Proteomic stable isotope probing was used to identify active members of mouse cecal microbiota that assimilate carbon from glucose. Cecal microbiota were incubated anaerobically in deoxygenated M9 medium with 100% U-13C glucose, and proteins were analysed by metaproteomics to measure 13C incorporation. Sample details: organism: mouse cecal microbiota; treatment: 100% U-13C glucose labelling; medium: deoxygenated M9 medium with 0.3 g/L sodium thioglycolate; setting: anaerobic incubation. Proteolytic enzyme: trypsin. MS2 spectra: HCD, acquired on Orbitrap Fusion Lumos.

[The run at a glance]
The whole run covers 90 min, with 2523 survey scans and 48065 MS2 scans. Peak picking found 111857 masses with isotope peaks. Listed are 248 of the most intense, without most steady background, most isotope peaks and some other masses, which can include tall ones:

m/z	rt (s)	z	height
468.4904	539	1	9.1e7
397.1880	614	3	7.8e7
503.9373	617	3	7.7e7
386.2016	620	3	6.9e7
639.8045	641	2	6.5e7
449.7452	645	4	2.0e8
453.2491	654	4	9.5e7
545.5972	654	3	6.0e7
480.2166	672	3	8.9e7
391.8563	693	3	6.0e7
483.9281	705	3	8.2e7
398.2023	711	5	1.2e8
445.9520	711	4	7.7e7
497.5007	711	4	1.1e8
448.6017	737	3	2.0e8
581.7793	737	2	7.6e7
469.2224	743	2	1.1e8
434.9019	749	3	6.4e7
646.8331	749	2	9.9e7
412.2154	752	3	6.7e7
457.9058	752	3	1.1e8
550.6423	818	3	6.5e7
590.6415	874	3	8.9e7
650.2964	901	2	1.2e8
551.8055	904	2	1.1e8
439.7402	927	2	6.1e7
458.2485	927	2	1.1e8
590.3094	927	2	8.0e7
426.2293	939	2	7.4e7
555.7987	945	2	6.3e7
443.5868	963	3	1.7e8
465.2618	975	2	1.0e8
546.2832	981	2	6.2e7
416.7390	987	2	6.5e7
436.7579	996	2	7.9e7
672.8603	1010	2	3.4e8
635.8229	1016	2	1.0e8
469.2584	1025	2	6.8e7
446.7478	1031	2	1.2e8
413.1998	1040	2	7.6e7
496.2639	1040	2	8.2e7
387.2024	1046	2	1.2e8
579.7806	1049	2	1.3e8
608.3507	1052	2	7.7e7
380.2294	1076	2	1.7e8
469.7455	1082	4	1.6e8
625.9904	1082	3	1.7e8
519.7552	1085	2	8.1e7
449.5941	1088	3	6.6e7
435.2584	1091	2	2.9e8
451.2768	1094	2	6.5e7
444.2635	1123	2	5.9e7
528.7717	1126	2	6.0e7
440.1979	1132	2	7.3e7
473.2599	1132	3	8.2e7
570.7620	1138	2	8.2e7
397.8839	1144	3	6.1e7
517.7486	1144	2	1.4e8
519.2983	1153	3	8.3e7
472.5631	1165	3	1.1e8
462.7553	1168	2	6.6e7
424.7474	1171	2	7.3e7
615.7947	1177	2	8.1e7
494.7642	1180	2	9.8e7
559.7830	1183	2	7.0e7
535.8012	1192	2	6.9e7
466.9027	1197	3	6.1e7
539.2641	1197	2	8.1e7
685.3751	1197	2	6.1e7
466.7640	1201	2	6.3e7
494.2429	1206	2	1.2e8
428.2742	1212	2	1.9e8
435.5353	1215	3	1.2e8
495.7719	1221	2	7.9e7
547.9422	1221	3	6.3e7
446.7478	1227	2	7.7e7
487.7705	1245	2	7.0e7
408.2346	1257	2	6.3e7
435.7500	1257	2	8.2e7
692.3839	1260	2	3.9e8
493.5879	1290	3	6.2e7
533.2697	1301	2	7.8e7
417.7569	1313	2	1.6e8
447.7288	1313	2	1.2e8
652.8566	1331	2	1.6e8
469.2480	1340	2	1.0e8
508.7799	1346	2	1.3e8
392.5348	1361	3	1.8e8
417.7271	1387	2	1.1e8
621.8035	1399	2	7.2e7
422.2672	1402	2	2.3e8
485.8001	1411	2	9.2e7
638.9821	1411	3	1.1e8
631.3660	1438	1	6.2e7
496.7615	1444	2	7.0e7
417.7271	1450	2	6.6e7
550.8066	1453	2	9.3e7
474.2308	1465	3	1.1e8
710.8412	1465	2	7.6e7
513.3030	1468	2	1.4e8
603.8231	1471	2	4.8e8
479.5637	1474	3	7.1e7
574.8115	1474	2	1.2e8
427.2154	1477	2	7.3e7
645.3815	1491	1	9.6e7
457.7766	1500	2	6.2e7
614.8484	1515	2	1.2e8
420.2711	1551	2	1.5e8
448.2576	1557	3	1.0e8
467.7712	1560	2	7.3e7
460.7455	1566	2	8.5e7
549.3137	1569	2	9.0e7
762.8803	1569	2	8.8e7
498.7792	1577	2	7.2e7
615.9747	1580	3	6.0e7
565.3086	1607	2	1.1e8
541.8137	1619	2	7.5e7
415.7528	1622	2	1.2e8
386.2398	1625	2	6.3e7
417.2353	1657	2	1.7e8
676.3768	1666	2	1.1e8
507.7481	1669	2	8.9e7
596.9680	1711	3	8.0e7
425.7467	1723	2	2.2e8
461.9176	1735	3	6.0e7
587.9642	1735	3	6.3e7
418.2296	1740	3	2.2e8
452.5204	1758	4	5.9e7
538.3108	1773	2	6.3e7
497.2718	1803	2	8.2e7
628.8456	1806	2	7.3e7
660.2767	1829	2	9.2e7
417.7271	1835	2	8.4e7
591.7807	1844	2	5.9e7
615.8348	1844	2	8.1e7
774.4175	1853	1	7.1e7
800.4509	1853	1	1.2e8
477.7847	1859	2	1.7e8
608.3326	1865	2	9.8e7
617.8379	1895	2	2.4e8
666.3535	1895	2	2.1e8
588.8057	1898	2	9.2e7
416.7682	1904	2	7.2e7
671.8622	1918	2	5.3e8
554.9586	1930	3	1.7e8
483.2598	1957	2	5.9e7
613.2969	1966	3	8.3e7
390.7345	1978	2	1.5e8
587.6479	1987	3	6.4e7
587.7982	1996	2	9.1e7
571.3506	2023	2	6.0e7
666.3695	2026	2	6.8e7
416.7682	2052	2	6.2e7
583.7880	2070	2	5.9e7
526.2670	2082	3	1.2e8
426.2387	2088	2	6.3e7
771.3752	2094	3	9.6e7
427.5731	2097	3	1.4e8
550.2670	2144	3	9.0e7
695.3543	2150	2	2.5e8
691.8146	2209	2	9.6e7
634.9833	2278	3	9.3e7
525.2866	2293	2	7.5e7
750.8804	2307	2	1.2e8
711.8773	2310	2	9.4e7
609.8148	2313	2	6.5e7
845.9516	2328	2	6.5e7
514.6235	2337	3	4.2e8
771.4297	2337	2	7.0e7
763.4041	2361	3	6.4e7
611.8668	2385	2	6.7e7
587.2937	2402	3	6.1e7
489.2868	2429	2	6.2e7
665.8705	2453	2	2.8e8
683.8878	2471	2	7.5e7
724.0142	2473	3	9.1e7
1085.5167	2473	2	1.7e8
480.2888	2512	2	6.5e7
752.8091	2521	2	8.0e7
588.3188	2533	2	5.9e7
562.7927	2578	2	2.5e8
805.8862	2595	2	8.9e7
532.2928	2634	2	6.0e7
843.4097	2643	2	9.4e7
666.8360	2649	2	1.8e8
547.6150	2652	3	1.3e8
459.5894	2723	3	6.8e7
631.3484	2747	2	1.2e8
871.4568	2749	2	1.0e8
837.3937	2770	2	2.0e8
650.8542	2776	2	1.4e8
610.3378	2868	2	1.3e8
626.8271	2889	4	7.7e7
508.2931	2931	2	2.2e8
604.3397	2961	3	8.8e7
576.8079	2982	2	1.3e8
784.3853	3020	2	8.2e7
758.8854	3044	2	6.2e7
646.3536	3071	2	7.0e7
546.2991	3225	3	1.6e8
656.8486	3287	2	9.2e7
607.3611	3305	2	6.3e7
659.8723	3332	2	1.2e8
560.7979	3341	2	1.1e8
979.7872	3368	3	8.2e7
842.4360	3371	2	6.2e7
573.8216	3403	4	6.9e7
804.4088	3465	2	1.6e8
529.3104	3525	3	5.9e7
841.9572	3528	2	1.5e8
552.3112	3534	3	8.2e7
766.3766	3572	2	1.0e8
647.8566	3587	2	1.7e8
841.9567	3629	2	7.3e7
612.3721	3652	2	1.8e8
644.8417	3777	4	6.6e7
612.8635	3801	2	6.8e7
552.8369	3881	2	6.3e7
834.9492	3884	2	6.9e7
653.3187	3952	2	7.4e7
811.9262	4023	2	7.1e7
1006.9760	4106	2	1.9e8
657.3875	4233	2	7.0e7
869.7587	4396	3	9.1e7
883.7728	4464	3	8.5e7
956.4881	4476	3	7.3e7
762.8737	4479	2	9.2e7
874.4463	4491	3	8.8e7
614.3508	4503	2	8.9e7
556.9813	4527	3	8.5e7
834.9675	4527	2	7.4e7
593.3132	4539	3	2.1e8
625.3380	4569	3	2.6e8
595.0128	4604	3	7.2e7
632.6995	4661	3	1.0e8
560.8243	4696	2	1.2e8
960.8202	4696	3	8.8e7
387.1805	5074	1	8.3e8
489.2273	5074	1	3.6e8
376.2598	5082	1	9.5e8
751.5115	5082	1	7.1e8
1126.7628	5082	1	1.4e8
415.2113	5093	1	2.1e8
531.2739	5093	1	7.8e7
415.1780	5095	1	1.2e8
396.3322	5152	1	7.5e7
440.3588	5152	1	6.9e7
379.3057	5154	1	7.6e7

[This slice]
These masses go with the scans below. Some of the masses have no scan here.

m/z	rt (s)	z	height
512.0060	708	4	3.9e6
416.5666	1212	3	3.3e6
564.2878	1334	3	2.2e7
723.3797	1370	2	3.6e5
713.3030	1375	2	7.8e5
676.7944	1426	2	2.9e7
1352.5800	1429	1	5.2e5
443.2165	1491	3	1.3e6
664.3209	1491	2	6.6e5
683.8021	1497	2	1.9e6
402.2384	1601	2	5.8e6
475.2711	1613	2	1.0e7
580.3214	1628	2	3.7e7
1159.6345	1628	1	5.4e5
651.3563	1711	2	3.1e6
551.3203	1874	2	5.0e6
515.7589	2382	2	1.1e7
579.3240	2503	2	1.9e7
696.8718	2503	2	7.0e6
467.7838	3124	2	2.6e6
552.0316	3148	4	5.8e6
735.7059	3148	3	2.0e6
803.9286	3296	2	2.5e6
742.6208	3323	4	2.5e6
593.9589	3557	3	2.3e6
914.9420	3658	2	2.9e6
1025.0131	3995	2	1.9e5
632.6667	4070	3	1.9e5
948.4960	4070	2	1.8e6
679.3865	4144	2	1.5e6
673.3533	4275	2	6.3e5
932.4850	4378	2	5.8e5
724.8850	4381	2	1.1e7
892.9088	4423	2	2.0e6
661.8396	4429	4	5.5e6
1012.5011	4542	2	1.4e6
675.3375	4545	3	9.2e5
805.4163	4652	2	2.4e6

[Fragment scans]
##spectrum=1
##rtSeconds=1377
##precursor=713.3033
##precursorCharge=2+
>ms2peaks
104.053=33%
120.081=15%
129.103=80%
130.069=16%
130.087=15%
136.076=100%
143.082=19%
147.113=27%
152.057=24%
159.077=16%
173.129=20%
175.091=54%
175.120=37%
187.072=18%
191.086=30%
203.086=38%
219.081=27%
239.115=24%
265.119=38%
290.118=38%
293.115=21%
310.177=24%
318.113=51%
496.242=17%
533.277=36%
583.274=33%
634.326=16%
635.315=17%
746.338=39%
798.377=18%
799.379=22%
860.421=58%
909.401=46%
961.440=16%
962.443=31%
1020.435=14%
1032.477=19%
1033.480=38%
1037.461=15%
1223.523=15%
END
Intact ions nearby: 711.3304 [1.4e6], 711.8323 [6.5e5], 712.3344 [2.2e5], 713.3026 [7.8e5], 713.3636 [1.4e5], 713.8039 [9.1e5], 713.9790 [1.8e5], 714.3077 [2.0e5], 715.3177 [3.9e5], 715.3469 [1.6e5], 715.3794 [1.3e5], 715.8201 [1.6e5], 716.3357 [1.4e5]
Top candidate: MADAQYYSGEYK
Confidence in the match: 99%
Could also be: -
Marked peaks:
- M immonium, 104.05
- y1-H2O, 129.10
- y1-NH3, 130.09
- Y immonium, 136.08
- y1, 147.11
- int. AD-CO, 159.08
- a2, 175.09
- int. AD, 187.07
- b2, 203.09
- int. EY-CO, 265.12
- a3, 290.12
- int. EY, 293.12
- y2, 310.18
- b3, 318.11
- y4, 496.24
- y5, 583.27
- y6, 746.34
- y7, 909.40
- y8-NH3, 1020.44
- y8, 1037.46
- y10, 1223.52

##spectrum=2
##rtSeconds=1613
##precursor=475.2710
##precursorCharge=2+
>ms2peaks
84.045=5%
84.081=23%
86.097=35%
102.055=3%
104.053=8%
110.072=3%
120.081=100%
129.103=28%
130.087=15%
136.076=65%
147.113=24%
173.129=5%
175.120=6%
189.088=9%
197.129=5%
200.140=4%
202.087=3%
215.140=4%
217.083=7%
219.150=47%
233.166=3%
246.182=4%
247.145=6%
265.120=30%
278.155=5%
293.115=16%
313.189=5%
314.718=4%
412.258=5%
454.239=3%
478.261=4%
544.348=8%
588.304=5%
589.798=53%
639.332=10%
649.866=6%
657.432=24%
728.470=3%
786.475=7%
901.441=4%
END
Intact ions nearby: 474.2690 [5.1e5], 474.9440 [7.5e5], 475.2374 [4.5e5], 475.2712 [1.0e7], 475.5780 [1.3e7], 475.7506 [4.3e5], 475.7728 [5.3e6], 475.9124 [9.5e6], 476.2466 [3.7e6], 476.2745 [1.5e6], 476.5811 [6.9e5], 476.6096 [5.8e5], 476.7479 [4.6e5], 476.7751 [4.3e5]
Top candidate: YELAQVVK
Confidence in the match: 99%
Could also be: -
Marked peaks:
- E-H2O immonium, 84.05
- K-NH3 immonium, 84.08
- L/I immonium, 86.10
- E immonium, 102.06
- y1-H2O, 129.10
- y1-NH3, 130.09
- Y immonium, 136.08
- y1, 147.11
- y2, 246.18
- a2, 265.12
- b2, 293.12
- int. LAQ, 313.19
- int. LAQV, 412.26
- y5, 544.35
- y6, 657.43
- y7, 786.48

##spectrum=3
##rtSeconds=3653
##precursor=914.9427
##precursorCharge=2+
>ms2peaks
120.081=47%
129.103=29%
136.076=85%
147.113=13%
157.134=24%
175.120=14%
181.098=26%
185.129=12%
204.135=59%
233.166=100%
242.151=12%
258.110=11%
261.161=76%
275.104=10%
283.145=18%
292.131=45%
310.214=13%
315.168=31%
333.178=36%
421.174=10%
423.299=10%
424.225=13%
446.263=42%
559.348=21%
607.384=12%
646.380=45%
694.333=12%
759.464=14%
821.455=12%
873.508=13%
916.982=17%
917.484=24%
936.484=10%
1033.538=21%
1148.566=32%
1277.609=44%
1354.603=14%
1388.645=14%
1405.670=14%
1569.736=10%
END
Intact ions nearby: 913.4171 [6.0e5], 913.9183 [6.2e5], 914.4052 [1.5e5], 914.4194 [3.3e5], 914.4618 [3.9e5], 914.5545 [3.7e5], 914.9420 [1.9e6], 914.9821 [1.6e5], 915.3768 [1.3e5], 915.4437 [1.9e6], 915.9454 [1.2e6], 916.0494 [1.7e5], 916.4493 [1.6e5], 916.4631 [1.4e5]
Top candidate: no peptide assigned

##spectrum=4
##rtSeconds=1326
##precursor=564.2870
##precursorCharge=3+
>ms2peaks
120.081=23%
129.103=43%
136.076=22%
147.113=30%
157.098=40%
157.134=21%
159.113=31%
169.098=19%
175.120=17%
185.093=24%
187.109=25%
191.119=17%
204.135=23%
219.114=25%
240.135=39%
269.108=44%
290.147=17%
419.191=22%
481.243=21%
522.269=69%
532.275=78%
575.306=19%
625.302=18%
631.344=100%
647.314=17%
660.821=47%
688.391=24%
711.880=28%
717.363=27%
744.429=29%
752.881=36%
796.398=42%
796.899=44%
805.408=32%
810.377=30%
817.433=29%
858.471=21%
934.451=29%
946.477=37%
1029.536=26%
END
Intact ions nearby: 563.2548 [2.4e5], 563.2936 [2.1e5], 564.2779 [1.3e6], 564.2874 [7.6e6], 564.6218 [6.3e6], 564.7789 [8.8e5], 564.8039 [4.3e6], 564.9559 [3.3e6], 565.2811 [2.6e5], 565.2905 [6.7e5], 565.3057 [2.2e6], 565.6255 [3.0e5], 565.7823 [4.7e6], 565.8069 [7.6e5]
Top candidate: MHLSTEEKQAIFEK
Confidence in the match: 60%
Could also be: -
Marked peaks:
- F immonium, 120.08
- y1-H2O, 129.10
- y1, 147.11
- b2, 269.11
- y12 2+, 711.88

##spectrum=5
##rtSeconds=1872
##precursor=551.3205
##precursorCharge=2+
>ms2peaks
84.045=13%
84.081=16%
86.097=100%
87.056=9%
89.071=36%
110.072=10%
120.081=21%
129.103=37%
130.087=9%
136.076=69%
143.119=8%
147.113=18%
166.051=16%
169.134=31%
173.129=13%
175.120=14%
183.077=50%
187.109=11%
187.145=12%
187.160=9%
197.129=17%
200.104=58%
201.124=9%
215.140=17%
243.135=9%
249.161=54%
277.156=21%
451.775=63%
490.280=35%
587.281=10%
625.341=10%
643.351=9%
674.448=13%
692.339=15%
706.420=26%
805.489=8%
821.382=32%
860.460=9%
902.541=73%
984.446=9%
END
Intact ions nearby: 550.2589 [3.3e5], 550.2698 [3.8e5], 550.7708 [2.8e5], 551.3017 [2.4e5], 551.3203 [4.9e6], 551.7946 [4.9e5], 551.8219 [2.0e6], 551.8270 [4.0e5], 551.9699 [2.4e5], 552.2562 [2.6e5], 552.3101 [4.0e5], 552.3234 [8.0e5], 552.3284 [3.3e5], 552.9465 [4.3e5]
Top candidate: AQPVMTTIIK
Confidence in the match: 90%
Could also be: -
Marked peaks:
- Q-NH3 immonium, 84.05
- K-NH3 immonium, 84.08
- L/I immonium, 86.10
- y1-H2O, 129.10
- y1-NH3, 130.09
- y1, 147.11
- int. PV-CO, 169.13
- b2-NH3, 183.08
- int. TI-CO, 187.15
- int. PV, 197.13
- b2, 200.10
- int. TI, 215.14
- y8 2+, 451.78
- int. PVMTTI, 643.35
- y6, 706.42
- y7, 805.49
- y8, 902.54

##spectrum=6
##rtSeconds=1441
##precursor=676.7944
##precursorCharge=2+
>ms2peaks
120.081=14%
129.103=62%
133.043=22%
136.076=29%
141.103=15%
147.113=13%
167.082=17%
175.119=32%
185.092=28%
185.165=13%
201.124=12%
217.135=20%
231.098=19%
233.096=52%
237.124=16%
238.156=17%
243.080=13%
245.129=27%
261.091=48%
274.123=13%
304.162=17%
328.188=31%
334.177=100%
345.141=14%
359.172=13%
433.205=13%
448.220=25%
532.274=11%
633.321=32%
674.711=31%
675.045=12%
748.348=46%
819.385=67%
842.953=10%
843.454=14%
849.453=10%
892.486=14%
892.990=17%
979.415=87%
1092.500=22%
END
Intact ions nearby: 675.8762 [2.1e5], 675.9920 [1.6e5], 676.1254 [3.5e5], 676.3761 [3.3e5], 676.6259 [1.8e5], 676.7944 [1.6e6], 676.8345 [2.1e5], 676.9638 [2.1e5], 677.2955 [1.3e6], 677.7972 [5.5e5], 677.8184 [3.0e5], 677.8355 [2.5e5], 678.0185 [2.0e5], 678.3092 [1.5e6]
Top candidate: EMIC(+57.02)ADTVEER
Confidence in the match: 99%
Could also be: -
Marked peaks:
- C(cam) immonium, 133.04
- y1, 175.12
- int. TV, 201.12
- a2, 233.10
- b2-H2O, 243.08
- b2, 261.09
- int. IC(+57.02), 274.12
- y2, 304.16
- y3, 433.21
- y4, 532.27
- y5, 633.32
- y6, 748.35
- y7, 819.39
- y8, 979.42
- y9, 1092.50

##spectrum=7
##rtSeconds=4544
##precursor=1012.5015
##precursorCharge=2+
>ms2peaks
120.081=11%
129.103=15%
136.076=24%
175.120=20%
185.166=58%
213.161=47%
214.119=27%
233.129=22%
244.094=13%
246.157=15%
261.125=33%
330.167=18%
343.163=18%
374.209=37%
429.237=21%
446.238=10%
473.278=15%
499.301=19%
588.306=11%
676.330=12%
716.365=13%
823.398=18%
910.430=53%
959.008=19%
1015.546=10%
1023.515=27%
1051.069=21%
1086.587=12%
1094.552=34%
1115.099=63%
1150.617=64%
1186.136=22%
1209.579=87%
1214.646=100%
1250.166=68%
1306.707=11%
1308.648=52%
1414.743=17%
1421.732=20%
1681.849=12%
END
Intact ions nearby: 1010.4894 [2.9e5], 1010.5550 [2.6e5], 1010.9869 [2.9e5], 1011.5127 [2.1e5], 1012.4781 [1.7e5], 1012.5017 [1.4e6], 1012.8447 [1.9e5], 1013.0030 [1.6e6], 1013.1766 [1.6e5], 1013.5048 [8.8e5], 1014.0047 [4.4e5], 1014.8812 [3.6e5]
Top candidate: VNEPYLVDALSFTEAEAR
Confidence in the match: 99%
Could also be: -
Marked peaks:
- F immonium, 120.08
- Y immonium, 136.08
- y1, 175.12
- b2, 214.12
- y2, 246.16
- b3, 343.16
- int. PYL, 374.21
- y4, 446.24
- int. PYLV, 473.28
- int. PYLVD, 588.31
- y6, 676.33
- b6, 716.37
- y7, 823.40
- y8, 910.43
- y9, 1023.52
- y10, 1094.55
- y11, 1209.58
- y12, 1308.65
- y13, 1421.73
- y15, 1681.85

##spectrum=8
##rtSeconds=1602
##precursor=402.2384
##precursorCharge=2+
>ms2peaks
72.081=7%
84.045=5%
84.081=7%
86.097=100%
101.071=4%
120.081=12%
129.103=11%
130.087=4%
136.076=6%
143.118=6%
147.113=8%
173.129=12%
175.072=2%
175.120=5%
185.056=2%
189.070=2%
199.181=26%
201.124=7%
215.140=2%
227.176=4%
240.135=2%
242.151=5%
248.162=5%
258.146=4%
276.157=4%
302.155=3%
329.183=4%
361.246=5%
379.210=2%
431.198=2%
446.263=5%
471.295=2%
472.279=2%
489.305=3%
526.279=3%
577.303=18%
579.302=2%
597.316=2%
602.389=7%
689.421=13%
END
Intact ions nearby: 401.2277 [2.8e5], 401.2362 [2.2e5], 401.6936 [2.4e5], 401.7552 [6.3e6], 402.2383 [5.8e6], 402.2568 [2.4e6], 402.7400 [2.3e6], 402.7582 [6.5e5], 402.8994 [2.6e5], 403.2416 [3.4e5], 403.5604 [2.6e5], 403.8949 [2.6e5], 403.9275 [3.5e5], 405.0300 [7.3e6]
Top candidate: LIMGLEK
Confidence in the match: 60%
Could also be: -
Marked peaks:
- E-H2O immonium, 84.05
- K-NH3 immonium, 84.08
- L/I immonium, 86.10
- y1-H2O, 129.10
- y1-NH3, 130.09
- y1, 147.11
- int. MG, 189.07
- a2, 199.18
- b2, 227.18
- y2-H2O, 258.15
- y2, 276.16
- int. IMG, 302.16
- int. MGLE, 431.20
- y4, 446.26
- y5, 577.30

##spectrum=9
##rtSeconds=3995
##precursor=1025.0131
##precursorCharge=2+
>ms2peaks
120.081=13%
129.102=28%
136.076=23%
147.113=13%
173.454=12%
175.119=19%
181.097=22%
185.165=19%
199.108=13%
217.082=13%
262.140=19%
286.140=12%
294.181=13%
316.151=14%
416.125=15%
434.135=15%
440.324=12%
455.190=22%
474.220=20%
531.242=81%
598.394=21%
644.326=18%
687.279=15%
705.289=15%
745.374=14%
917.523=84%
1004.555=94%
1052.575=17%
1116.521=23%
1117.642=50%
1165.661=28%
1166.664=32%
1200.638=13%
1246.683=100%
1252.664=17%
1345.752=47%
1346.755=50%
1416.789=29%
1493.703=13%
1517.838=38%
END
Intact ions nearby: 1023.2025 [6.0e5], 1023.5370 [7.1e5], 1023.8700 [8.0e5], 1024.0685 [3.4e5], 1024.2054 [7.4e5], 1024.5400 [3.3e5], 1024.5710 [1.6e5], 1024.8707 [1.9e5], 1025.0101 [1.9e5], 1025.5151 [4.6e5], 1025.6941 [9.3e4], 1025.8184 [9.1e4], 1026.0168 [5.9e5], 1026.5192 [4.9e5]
Top candidate: none found

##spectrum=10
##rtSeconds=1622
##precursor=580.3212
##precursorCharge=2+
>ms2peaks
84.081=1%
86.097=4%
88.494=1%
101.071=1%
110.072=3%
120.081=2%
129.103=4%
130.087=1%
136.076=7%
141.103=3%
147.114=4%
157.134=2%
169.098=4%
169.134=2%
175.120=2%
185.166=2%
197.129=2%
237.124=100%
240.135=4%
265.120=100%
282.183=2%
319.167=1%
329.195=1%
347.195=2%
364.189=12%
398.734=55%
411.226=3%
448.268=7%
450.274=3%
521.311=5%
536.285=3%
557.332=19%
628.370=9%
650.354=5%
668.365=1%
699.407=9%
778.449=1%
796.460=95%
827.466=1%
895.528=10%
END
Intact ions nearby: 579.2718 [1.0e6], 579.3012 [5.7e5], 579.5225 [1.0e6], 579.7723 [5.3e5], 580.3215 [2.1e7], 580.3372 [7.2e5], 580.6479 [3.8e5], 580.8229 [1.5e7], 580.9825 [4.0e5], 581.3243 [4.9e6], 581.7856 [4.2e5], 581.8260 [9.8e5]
Top candidate: TYVPAAPLAEK
Confidence in the match: 99%
Could also be: -
Marked peaks:
- K-NH3 immonium, 84.08
- L/I immonium, 86.10
- y1-H2O, 129.10
- y1-NH3, 130.09
- Y immonium, 136.08
- int. PA-CO, 141.10
- y1, 147.11
- int. PA, 169.10
- int. VP-CO, 169.13
- int. VP, 197.13
- a2, 237.12
- int. PAA, 240.14
- b2, 265.12
- int. APL, 282.18
- y3, 347.20
- b3, 364.19
- y8 2+, 398.73
- int. PLAE, 411.23
- y9 2+, 448.27
- int. PAAPL, 450.27
- int. PAAPLA, 521.31
- y5, 557.33
- y6, 628.37
- y7, 699.41
- y8-H2O, 778.45
- y8, 796.46
- y9, 895.53

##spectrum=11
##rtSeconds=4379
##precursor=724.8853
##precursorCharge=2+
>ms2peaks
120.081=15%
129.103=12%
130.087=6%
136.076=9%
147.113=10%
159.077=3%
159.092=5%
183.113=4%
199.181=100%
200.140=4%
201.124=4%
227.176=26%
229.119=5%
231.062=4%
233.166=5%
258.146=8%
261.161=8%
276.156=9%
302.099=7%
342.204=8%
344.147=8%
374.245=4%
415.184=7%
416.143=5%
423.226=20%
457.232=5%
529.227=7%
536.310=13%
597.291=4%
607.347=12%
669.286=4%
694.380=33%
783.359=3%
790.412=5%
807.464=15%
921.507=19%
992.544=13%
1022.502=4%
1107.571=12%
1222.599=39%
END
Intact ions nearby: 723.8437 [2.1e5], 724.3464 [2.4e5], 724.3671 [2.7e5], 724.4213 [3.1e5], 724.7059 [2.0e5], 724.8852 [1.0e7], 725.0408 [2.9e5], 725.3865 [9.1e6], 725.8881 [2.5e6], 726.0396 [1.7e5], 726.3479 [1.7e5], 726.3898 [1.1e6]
Top candidate: LLDN(+0.98)ANLSALFEK
Confidence in the match: 99%
Could also be: -
Marked peaks:
- F immonium, 120.08
- y1-H2O, 129.10
- y1-NH3, 130.09
- y1, 147.11
- int. SA, 159.08
- int. LS-H2O, 183.11
- a2, 199.18
- int. LS, 201.12
- b2, 227.18
- int. LD, 229.12
- int. DN(+0.98), 231.06
- int. LF-CO, 233.17
- y2-H2O, 258.15
- int. LF, 261.16
- y2, 276.16
- int. DN(+0.98)A, 302.10
- b3, 342.20
- int. LDN(+0.98), 344.15
- int. LDN(+0.98)A, 415.18
- int. DN(+0.98)AN, 416.14
- y3, 423.23
- b4, 457.23
- y4, 536.31
- y5, 607.35
- y6, 694.38
- y7, 807.46
- y8, 921.51
- y9, 992.54
- y10, 1107.57
- y11, 1222.60

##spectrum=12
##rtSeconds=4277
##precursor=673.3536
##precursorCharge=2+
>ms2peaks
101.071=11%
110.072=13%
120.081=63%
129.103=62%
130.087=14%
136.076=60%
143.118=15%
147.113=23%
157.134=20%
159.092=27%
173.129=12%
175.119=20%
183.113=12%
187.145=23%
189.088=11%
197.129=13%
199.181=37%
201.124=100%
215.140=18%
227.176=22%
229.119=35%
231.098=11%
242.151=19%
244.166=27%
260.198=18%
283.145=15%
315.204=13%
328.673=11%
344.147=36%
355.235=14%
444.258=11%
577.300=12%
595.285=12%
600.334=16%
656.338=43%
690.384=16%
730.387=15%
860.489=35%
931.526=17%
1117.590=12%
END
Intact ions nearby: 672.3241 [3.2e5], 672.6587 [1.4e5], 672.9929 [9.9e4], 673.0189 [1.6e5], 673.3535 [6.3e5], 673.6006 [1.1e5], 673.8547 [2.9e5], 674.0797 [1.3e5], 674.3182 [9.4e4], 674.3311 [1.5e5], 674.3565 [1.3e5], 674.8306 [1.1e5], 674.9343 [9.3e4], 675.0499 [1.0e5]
Top candidate: DLDAAGLLFDAPK
Confidence in the match: 99%
Could also be: -
Marked peaks:
- F immonium, 120.08
- y1-H2O, 129.10
- y1-NH3, 130.09
- y1, 147.11
- int. LL-CO, 199.18
- a2, 201.12
- int. LL, 227.18
- b2, 229.12
- int. AGL, 242.15
- y2, 244.17
- y3, 315.20
- b3, 344.15
- int. AGLL, 355.24
- y5, 577.30
- y6, 690.38
- y8, 860.49
- y9, 931.53
- y11, 1117.59

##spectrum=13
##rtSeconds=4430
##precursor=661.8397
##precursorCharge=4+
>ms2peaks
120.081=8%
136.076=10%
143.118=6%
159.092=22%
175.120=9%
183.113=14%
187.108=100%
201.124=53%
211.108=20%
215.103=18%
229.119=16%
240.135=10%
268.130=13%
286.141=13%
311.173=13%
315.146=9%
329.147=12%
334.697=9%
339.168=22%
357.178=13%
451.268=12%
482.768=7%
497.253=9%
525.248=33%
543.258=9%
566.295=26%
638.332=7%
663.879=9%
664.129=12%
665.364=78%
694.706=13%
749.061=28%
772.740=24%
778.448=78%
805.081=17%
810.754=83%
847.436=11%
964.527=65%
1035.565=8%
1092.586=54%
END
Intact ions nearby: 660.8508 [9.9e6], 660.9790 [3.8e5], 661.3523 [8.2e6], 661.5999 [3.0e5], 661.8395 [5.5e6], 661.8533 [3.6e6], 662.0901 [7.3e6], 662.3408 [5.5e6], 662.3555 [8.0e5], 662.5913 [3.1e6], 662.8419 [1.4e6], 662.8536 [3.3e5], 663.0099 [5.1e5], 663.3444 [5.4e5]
Top candidate: DVNAYTRPEDFVVEIIDRHVEK
Confidence in the match: 60%
Could also be: -
Marked peaks:
- F immonium, 120.08
- Y immonium, 136.08
- a2, 187.11
- b2, 215.10
- b3, 329.15
- y5 2+, 334.70
- y17 3+, 694.71
- y18 3+, 749.06
- y19 3+, 772.74
- y20 3+, 810.75
Likely co-fragmented peptide: EVGAWIVDYIR/2 at m/z 660.85, with y1 175.12, b2 229.12, b3 286.14, b4 357.18, y3 451.27, b5 543.26, y4 566.30, y5 665.36, y6 778.45, y7 964.53, y8 1035.57, y9 1092.59

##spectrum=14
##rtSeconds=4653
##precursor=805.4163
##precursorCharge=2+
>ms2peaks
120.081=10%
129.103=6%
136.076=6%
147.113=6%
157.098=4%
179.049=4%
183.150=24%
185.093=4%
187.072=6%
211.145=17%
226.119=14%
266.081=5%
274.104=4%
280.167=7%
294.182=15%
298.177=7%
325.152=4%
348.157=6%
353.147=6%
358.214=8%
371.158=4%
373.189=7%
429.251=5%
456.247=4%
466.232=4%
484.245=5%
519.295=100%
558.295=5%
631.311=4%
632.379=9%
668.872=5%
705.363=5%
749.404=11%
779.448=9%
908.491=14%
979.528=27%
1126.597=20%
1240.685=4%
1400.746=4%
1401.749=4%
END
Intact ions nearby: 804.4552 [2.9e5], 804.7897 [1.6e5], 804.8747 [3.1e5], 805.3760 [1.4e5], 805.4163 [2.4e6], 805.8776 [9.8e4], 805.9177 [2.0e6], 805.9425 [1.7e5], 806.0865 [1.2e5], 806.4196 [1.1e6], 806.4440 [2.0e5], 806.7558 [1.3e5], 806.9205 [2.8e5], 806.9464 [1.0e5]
Top candidate: ADSPLFAEFIPQFK
Confidence in the match: 99%
Could also be: -
Marked peaks:
- F immonium, 120.08
- y1-H2O, 129.10
- y1, 147.11
- int. SP-CO, 157.10
- int. PL-CO, 183.15
- int. SP, 185.09
- b2, 187.07
- int. PL, 211.15
- int. PQ, 226.12
- b3, 274.10
- int. SPL-H2O, 280.17
- y2, 294.18
- int. SPL, 298.18
- int. FAE, 348.16
- b4-H2O, 353.15
- int. PLF, 358.21
- b4, 371.16
- int. PQF, 373.19
- int. PLFA, 429.25
- a5, 456.25
- b5-H2O, 466.23
- b5, 484.25
- y4, 519.30
- int. PLFAE, 558.30
- b6, 631.31
- y5, 632.38
- y11 2+, 668.87
- int. PLFAEF, 705.36
- y6, 779.45
- y7, 908.49
- y8, 979.53
- y9, 1126.60

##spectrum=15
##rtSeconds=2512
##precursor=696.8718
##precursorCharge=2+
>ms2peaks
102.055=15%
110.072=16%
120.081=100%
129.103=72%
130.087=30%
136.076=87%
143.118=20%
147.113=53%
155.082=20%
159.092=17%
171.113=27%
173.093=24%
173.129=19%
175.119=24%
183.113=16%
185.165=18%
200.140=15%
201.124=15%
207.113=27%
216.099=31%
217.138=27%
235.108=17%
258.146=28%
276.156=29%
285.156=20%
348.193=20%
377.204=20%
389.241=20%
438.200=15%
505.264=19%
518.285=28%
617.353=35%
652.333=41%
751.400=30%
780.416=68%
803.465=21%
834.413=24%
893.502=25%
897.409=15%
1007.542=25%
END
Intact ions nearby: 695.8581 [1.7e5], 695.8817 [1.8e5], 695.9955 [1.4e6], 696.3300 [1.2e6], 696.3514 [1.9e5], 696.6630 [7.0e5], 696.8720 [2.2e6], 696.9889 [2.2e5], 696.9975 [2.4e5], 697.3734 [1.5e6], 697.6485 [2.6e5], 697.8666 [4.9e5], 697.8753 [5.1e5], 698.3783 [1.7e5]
Top candidate: LGNTNLYVEIEK
Confidence in the match: 99%
Could also be: -
Marked peaks:
- E immonium, 102.06
- y1-H2O, 129.10
- y1-NH3, 130.09
- Y immonium, 136.08
- a2, 143.12
- y1, 147.11
- b2, 171.11
- int. NT, 216.10
- y2-H2O, 258.15
- y2, 276.16
- b3, 285.16
- y3, 389.24
- int. LYVE, 505.26
- y4, 518.29
- y5, 617.35
- y6, 780.42
- y7, 893.50
- y8, 1007.54

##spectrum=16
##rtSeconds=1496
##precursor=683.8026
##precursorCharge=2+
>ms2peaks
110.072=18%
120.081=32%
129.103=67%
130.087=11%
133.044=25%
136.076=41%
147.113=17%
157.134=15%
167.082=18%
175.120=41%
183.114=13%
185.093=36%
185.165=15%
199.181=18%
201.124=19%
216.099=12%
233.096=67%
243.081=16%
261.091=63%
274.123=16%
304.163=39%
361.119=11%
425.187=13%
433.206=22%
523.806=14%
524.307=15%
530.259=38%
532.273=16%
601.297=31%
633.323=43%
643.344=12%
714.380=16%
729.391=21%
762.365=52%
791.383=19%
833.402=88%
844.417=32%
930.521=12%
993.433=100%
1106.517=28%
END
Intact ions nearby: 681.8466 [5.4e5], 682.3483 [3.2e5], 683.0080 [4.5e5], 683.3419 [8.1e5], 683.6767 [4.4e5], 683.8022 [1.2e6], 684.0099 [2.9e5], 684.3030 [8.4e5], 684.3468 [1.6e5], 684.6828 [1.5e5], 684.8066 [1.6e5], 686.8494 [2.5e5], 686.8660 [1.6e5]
Top candidate: no reliable match

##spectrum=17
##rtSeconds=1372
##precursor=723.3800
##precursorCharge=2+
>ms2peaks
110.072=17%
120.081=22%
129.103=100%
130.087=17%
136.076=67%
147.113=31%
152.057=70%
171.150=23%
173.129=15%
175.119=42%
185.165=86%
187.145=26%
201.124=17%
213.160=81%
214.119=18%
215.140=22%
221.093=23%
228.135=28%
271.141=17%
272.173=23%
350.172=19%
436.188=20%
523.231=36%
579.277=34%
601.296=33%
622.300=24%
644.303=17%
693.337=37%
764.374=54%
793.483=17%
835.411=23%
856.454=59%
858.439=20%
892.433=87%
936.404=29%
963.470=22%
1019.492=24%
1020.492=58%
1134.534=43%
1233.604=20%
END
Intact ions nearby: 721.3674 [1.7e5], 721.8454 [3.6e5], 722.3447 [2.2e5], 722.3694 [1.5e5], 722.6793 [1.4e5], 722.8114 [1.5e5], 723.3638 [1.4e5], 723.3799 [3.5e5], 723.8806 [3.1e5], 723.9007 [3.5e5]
Top candidate: LVVNGAGAAAVSC(+57.02)TR
Confidence in the match: 99%
Could also be: -
Marked peaks:
- y1, 175.12
- a2, 185.17
- b2, 213.16
- int. VN, 214.12
- int. VNG, 271.14
- y4, 523.23
- y5, 622.30
- y6, 693.34
- y7, 764.37
- y8, 835.41
- y9, 892.43
- y10, 963.47
- y11, 1020.49
- y12, 1134.53
- y13, 1233.60

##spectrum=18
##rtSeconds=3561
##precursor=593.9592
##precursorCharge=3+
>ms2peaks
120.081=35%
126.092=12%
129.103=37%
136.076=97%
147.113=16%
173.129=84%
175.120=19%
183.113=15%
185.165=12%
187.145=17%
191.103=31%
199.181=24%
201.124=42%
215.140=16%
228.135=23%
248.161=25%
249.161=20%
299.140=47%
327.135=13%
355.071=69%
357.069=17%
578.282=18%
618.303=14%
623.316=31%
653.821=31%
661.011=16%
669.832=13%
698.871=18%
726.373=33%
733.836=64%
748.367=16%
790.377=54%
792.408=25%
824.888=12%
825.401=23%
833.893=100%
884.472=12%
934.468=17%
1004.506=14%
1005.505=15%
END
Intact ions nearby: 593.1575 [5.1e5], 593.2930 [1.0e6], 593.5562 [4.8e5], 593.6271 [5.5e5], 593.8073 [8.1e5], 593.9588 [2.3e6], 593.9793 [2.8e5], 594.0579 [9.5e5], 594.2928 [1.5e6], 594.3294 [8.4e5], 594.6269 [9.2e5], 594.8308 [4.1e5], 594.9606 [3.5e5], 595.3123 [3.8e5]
Top candidate: ISLC(+57.02)ATEEKMEEALR
Confidence in the match: 99%
Could also be: -
Marked peaks:
- a2, 173.13
- y1, 175.12
- b2-H2O, 183.11
- b2, 201.12
- y10 2+, 618.30
- y11 2+, 653.82
- y12 2+, 733.84
- y6, 748.37
- y13 2+, 790.38
- y14-H2O 2+, 824.89
- y14 2+, 833.89
- y8, 1005.51

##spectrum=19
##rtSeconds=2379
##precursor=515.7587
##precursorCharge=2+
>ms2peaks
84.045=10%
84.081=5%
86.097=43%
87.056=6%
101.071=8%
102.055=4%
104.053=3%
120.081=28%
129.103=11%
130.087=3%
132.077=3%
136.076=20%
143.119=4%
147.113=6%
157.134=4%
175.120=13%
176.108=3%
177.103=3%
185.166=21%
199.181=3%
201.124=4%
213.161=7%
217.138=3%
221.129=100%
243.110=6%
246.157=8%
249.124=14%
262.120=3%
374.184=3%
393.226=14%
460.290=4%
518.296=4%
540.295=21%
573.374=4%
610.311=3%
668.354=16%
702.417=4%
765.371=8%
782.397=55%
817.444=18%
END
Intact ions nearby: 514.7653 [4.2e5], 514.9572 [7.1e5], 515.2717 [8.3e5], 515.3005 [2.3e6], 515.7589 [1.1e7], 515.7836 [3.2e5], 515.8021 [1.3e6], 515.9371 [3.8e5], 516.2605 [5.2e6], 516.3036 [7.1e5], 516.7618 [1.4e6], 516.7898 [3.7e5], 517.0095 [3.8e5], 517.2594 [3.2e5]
Top candidate: TFNQFFAR
Confidence in the match: 99%
Could also be: -
Marked peaks:
- Q-NH3 immonium, 84.05
- N immonium, 87.06
- Q immonium, 101.07
- F immonium, 120.08
- y1, 175.12
- a2, 221.13
- int. NQ, 243.11
- y2, 246.16
- b2, 249.12
- int. FN, 262.12
- y3, 393.23
- y4, 540.30
- y5, 668.35
- y6-NH3, 765.37
- y6, 782.40
Likely co-fragmented peptide: VLDELTLAR/2 at m/z 515.30, with b2 213.16, y4 460.29, y5 573.37, y6 702.42, y7 817.44

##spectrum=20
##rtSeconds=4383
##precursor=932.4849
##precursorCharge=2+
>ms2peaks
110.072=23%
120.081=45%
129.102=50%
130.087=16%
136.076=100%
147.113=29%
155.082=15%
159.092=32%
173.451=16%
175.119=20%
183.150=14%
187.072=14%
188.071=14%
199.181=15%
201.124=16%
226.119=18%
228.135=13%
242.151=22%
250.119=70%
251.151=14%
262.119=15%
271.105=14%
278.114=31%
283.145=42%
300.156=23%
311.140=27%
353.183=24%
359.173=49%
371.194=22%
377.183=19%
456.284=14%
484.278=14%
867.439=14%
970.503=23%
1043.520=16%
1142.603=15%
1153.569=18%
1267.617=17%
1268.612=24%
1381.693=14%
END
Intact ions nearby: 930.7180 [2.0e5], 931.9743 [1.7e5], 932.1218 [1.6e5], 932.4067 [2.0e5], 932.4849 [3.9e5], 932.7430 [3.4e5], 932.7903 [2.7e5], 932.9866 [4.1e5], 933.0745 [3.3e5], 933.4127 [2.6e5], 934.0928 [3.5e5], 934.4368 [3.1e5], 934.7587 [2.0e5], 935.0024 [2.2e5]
Top candidate: EGLALLNGTQFMSANGIK
Confidence in the match: 90%
Could also be: -
Marked peaks:
- F immonium, 120.08
- y1-H2O, 129.10
- y1-NH3, 130.09
- y1, 147.11
- b2, 187.07
- int. GLA, 242.15
- b3, 300.16
- b4-H2O, 353.18
- int. TQF-H2O, 359.17
- b4, 371.19
- int. TQF, 377.18
- a5, 456.28
- b5, 484.28
- y8, 867.44
- y11, 1153.57
- y12, 1267.62
- y12 iso1, 1268.61

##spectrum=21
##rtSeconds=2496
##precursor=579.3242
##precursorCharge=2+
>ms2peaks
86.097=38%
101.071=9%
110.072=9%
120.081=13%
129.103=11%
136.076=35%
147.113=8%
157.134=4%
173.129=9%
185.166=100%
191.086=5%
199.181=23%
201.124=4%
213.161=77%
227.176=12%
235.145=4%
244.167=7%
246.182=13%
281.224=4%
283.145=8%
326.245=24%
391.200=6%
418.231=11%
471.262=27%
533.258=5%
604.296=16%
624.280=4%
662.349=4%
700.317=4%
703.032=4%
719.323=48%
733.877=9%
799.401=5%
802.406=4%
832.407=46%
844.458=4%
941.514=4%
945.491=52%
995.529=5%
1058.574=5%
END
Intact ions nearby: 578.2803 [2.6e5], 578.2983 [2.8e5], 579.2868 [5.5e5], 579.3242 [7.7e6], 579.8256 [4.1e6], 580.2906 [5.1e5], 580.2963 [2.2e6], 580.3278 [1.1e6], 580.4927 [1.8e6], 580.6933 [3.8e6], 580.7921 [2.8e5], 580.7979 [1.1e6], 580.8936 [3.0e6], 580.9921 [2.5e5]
Top candidate: VLLLDADGDVK
Confidence in the match: 99%
Could also be: -
Marked peaks:
- L/I immonium, 86.10
- y1-H2O, 129.10
- y1, 147.11
- a2, 185.17
- int. LL-CO, 199.18
- b2, 213.16
- int. LL, 227.18
- y2, 246.18
- b3, 326.25
- y4, 418.23
- y5, 533.26
- y6, 604.30
- y7, 719.32
- y8, 832.41
- y9, 945.49
- y10, 1058.57

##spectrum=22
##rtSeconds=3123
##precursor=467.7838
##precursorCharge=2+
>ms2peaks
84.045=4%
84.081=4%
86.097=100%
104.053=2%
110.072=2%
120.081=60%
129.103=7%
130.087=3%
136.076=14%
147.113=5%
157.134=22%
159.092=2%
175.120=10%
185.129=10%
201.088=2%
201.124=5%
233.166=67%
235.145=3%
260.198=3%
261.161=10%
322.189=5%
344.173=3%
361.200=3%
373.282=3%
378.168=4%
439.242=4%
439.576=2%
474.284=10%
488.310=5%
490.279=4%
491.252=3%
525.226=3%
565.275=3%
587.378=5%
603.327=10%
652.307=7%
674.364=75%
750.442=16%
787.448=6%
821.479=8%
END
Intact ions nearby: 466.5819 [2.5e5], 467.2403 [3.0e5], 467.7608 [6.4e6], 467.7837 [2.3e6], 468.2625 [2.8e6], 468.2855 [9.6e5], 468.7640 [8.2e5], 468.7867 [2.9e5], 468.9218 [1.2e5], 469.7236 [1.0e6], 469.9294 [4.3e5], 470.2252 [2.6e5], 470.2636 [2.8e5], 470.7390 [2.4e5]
Top candidate: LAYLVDIK
Confidence in the match: 90%
Could also be: -
Marked peaks:
- K-NH3 immonium, 84.08
- L/I immonium, 86.10
- y1-H2O, 129.10
- y1-NH3, 130.09
- Y immonium, 136.08
- y1, 147.11
- a2, 157.13
- b2, 185.13
- y2, 260.20
- int. YLVD, 491.25
- y5, 587.38
- y6, 750.44
- y7, 821.48

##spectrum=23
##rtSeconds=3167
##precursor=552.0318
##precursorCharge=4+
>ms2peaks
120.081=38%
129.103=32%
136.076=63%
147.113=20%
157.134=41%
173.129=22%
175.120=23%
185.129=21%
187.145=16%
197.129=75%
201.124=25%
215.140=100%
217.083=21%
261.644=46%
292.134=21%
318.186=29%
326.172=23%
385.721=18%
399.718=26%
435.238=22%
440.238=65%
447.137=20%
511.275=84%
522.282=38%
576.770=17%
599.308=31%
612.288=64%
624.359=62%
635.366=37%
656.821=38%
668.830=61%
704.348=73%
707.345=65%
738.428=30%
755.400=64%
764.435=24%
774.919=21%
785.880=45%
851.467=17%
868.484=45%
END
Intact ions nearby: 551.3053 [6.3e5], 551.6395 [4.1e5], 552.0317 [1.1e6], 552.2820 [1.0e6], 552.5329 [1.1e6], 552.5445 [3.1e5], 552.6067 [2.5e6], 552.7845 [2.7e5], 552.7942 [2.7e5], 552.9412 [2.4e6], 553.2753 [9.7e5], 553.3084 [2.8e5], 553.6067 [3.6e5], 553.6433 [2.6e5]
Top candidate: RIHDLYALAEEERDFATR
Confidence in the match: 90%
Could also be: -
Marked peaks:
- F immonium, 120.08
- Y immonium, 136.08
- y1, 175.12
- b4 2+, 261.64
- b5 2+, 318.19
- b6 2+, 399.72
- b7 2+, 435.24
- b4, 522.28
- y9 2+, 576.77
- y10 2+, 612.29
- b5, 635.37
- y11 2+, 668.83
- y12 2+, 704.35
- y13 2+, 785.88
Likely co-fragmented peptide: EITDDDVLMLAGAHR/3 at m/z 552.61, with y4 440.24, y5 511.28, y6 624.36, y7 755.40, y8 868.48

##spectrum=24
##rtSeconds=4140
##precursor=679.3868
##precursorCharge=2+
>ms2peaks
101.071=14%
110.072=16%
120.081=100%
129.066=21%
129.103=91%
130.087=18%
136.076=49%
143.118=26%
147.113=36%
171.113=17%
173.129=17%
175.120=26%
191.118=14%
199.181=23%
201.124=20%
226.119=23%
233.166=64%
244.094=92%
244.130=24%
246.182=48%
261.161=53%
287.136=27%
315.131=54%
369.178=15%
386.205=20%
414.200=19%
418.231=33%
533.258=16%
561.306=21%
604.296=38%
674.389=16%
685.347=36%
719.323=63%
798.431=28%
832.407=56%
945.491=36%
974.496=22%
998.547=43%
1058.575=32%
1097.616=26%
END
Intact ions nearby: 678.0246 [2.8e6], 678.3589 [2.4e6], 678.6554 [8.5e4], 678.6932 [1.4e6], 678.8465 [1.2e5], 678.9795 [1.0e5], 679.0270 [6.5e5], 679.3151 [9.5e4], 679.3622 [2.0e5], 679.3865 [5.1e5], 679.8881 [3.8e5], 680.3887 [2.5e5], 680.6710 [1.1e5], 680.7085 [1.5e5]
Top candidate: unidentified
Several fragments fit a peptide of similar m/z: AGDAVAFDKVLLLDADGDVK/3 at m/z 678.02, with b2 129.07, y1 147.11, b3 244.09, y2 246.18, b4 315.13, b5 414.20, y4 418.23, y5 533.26, y6 604.30, y7 719.32, y8 832.41, y9 945.49, b10 974.50, y10 1058.58

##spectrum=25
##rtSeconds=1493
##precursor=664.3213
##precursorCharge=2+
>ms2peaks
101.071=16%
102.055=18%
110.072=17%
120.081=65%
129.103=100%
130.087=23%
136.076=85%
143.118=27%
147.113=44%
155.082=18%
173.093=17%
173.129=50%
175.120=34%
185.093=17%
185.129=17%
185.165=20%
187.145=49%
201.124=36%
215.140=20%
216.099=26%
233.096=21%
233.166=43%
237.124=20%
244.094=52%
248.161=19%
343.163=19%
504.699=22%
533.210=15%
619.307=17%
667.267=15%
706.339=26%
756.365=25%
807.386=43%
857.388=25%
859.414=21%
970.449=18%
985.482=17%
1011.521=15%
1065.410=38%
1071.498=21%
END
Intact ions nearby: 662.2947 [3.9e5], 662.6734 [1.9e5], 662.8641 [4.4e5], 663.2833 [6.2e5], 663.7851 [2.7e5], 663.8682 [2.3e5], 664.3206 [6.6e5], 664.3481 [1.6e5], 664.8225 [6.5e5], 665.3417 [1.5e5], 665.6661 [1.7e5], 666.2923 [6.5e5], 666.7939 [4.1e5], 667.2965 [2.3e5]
Top candidate: NEVKWEMYTK
Confidence in the match: 99%
Could also be: -
Marked peaks:
- E immonium, 102.06
- y1-H2O, 129.10
- y1-NH3, 130.09
- Y immonium, 136.08
- y1, 147.11
- a2, 216.10
- b2, 244.09
- y2, 248.16
- b3, 343.16
- y6, 857.39
- y7, 985.48

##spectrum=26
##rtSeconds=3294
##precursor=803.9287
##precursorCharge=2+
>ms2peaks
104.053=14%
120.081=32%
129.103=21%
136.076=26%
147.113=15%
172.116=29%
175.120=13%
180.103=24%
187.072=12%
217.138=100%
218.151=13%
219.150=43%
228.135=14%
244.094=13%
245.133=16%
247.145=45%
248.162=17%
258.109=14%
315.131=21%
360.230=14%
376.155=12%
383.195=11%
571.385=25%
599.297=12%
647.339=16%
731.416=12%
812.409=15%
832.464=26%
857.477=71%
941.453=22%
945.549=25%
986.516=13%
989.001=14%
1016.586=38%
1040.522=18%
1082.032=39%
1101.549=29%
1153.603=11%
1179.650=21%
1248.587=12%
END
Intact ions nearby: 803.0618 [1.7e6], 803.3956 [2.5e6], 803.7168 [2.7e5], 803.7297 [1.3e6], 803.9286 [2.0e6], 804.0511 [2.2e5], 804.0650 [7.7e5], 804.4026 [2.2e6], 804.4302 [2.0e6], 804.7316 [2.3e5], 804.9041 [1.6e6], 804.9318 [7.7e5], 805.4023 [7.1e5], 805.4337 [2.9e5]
Top candidate: LGGEAYALTC(+57.02)PLITK
Confidence in the match: 99%
Could also be: -
Marked peaks:
- y1-H2O, 129.10
- Y immonium, 136.08
- y1, 147.11
- b3, 228.14
- int. GGE, 244.09
- y2, 248.16
- int. GEA, 258.11
- int. GGEA, 315.13
- y5, 571.39
- y6, 731.42
- y7, 832.46
- y8, 945.55
- y9, 1016.59
- y10, 1179.65
Likely co-fragmented peptide: MLGESNELHDKLVENVNYFR/3 at m/z 803.06, with y1 175.12, b2 245.13, y4 599.30, y6 812.41, y7 941.45, y8 1040.52, y9 1153.60

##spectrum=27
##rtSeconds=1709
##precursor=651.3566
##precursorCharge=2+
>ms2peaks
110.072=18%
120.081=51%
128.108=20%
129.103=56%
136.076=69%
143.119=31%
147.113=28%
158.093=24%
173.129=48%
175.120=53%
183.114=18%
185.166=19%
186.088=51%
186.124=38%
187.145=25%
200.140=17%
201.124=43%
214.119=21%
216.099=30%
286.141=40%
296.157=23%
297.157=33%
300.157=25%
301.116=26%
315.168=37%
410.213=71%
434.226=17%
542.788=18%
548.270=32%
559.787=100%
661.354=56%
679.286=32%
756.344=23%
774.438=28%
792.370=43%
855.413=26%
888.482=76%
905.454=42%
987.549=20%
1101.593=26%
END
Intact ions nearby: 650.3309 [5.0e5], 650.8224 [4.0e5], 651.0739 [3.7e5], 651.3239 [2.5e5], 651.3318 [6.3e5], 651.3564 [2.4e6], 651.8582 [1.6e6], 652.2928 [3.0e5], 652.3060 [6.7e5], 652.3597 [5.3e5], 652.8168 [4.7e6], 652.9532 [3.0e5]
Top candidate: VTNVNILNTADK
Confidence in the match: 99%
Could also be: -
Marked peaks:
- y1-H2O, 129.10
- y1, 147.11
- a2, 173.13
- b2-H2O, 183.11
- b2, 201.12
- b3-H2O, 297.16
- b3, 315.17
- y4, 434.23
- y10-NH3 2+, 542.79
- y5, 548.27
- y6, 661.35
- y7, 774.44
- y8, 888.48
- y9, 987.55
- y10, 1101.59

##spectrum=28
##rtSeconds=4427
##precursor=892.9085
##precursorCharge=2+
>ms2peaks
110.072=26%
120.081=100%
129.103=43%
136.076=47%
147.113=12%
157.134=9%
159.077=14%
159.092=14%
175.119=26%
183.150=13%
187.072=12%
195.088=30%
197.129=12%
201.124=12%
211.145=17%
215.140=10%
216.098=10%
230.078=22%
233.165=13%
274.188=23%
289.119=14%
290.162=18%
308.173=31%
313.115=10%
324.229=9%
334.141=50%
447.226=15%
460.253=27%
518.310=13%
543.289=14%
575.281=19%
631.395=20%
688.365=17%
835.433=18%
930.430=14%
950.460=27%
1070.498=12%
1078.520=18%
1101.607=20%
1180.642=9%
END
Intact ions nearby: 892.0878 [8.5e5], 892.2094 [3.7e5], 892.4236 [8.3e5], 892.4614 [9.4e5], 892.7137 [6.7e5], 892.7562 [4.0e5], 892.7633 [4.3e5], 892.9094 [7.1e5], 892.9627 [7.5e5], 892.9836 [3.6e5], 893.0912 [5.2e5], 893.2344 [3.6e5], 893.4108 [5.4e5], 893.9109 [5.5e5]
Top candidate: DNISDAVNTLAYSMDR
Confidence in the match: 90%
Could also be: -
Marked peaks:
- Y immonium, 136.08
- y1, 175.12
- b2, 230.08
- b9, 930.43
- y9, 1070.50
Likely co-fragmented peptide: HGIPLIVDNTFGTPYLIRPIEHGADVVVHSATK/4 at m/z 892.48, with y1 147.11, b2 195.09, b3 308.17, b5 518.31, y5 543.29, b6 631.40

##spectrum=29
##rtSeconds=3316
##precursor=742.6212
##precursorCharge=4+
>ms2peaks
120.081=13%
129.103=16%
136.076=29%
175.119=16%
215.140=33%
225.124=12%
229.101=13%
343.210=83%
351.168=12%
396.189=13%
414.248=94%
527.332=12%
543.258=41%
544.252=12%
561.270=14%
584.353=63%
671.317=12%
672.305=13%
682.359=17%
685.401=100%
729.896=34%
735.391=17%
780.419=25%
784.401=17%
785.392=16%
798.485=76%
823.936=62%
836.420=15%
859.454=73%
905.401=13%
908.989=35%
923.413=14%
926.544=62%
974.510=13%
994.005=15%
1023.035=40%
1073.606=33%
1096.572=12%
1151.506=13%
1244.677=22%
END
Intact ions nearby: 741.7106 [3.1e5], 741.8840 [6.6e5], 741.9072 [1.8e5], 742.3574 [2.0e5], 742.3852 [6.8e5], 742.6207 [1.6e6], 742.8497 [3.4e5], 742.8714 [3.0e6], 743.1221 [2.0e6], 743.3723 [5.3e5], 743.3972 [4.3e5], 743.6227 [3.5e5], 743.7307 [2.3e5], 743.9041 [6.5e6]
Top candidate: SGAYTGEVSAPMVASTGATYVILGHSERR
Confidence in the match: 90%
Could also be: -
Marked peaks:
- Y immonium, 136.08
- y1, 175.12
- y19 3+, 682.36
- y13 2+, 729.90
- y14 2+, 780.42
- y15 2+, 823.94
- y16 2+, 859.45
- b10-H2O, 905.40
- y17 2+, 908.99
- b10, 923.41
- y18 2+, 974.51
- y19 2+, 1023.04
- b12, 1151.51

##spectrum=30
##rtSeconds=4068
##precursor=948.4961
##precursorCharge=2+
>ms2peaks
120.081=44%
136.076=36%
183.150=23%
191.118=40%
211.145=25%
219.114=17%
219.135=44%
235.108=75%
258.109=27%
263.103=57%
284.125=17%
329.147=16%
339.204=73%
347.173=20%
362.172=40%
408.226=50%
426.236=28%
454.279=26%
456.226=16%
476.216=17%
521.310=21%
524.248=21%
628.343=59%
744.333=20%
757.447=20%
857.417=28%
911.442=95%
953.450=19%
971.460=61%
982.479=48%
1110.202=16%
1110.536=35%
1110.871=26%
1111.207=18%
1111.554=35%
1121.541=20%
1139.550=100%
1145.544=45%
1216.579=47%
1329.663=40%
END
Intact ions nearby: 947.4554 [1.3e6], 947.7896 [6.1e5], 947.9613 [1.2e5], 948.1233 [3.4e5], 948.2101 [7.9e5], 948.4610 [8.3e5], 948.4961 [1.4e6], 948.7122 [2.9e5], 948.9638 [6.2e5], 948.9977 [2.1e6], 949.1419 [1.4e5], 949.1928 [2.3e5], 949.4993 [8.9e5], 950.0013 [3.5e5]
Top candidate: ESGHIGYLNPAPLQSITV
Confidence in the match: 90%
Could also be: -
Marked peaks:
- Y immonium, 136.08
- y2, 219.14
- int. PLQ, 339.20
- int. PLQS, 426.24
- b5, 524.25
- b7, 744.33
- y7, 757.45
- b8, 857.42
- b9-H2O, 953.45
- b9, 971.46
- a11, 1111.55
- b11-H2O, 1121.54
- b11, 1139.55

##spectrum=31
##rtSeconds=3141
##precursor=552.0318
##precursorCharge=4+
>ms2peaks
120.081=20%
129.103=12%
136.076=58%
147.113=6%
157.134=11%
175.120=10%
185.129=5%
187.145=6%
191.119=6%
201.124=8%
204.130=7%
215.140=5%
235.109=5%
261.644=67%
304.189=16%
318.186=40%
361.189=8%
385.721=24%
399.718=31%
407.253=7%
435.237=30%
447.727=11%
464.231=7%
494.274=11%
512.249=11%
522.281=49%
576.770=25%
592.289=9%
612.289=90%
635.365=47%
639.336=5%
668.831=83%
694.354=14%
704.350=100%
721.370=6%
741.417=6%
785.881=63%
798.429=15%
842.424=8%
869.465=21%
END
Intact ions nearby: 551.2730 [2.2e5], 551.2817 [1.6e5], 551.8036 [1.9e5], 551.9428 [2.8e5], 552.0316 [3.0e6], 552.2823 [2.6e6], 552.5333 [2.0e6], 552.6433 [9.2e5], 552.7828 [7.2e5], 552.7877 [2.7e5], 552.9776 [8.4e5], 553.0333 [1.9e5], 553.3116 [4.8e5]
The same precursor as scan 23 and at about the same time. Shared peaks include scan 23's b6 2+, b7 2+, y1, y9 2+, y10 2+, y11 2+, y12 2+ and y13 2+.
Top candidate: RIHDLYALAEEERDFATR
Confidence in the match: 99%
Could also be: -
Marked peaks:
- F immonium, 120.08
- Y immonium, 136.08
- int. AL-CO, 157.13
- y1, 175.12
- int. AL, 185.13
- b3 2+, 204.13
- int. YA, 235.11
- b4 2+, 261.64
- b5 2+, 318.19
- b6 2+, 399.72
- b3, 407.25
- b7 2+, 435.24
- y7 2+, 447.73
- y4, 494.27
- y8 2+, 512.25
- b4, 522.28
- y9 2+, 576.77
- y10 2+, 612.29
- b5, 635.37
- y11 2+, 668.83
- y12 2+, 704.35
- y13 2+, 785.88
- b6, 798.43
- y14 2+, 842.42
- b7, 869.47

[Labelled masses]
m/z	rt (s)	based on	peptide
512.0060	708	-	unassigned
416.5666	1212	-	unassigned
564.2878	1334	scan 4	MHLSTEEKQAIFEK (uncertain)
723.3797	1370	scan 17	LVVNGAGAAAVSC(+57.02)TR
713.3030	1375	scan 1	MADAQYYSGEYK
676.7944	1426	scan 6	EMIC(+57.02)ADTVEER
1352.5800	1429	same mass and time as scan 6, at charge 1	EMIC(+57.02)ADTVEER
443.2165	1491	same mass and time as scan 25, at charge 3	NEVKWEMYTK
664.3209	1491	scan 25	NEVKWEMYTK
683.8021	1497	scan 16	unassigned
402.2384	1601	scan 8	LIMGLEK (uncertain)
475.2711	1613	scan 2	YELAQVVK
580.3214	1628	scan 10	TYVPAAPLAEK
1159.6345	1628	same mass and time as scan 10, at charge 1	TYVPAAPLAEK
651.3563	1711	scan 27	VTNVNILNTADK
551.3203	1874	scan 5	AQPVMTTIIK
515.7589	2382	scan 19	TFNQFFAR
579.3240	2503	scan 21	VLLLDADGDVK
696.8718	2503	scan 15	LGNTNLYVEIEK
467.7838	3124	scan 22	LAYLVDIK
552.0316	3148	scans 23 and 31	RIHDLYALAEEERDFATR
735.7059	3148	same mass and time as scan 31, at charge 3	RIHDLYALAEEERDFATR
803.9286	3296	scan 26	LGGEAYALTC(+57.02)PLITK
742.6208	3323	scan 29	SGAYTGEVSAPMVASTGATYVILGHSERR
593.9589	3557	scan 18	ISLC(+57.02)ATEEKMEEALR
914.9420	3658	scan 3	unassigned
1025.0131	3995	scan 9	unassigned
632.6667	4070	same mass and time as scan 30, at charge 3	ESGHIGYLNPAPLQSITV
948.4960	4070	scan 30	ESGHIGYLNPAPLQSITV
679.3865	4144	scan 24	unassigned
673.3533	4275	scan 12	DLDAAGLLFDAPK
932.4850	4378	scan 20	EGLALLNGTQFMSANGIK
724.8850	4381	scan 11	LLDN(+0.98)ANLSALFEK
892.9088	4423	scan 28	DNISDAVNTLAYSMDR
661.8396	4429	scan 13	DVNAYTRPEDFVVEIIDRHVEK (uncertain)
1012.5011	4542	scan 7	VNEPYLVDALSFTEAEAR
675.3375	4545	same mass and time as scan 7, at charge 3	VNEPYLVDALSFTEAEAR
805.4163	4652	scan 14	ADSPLFAEFIPQFK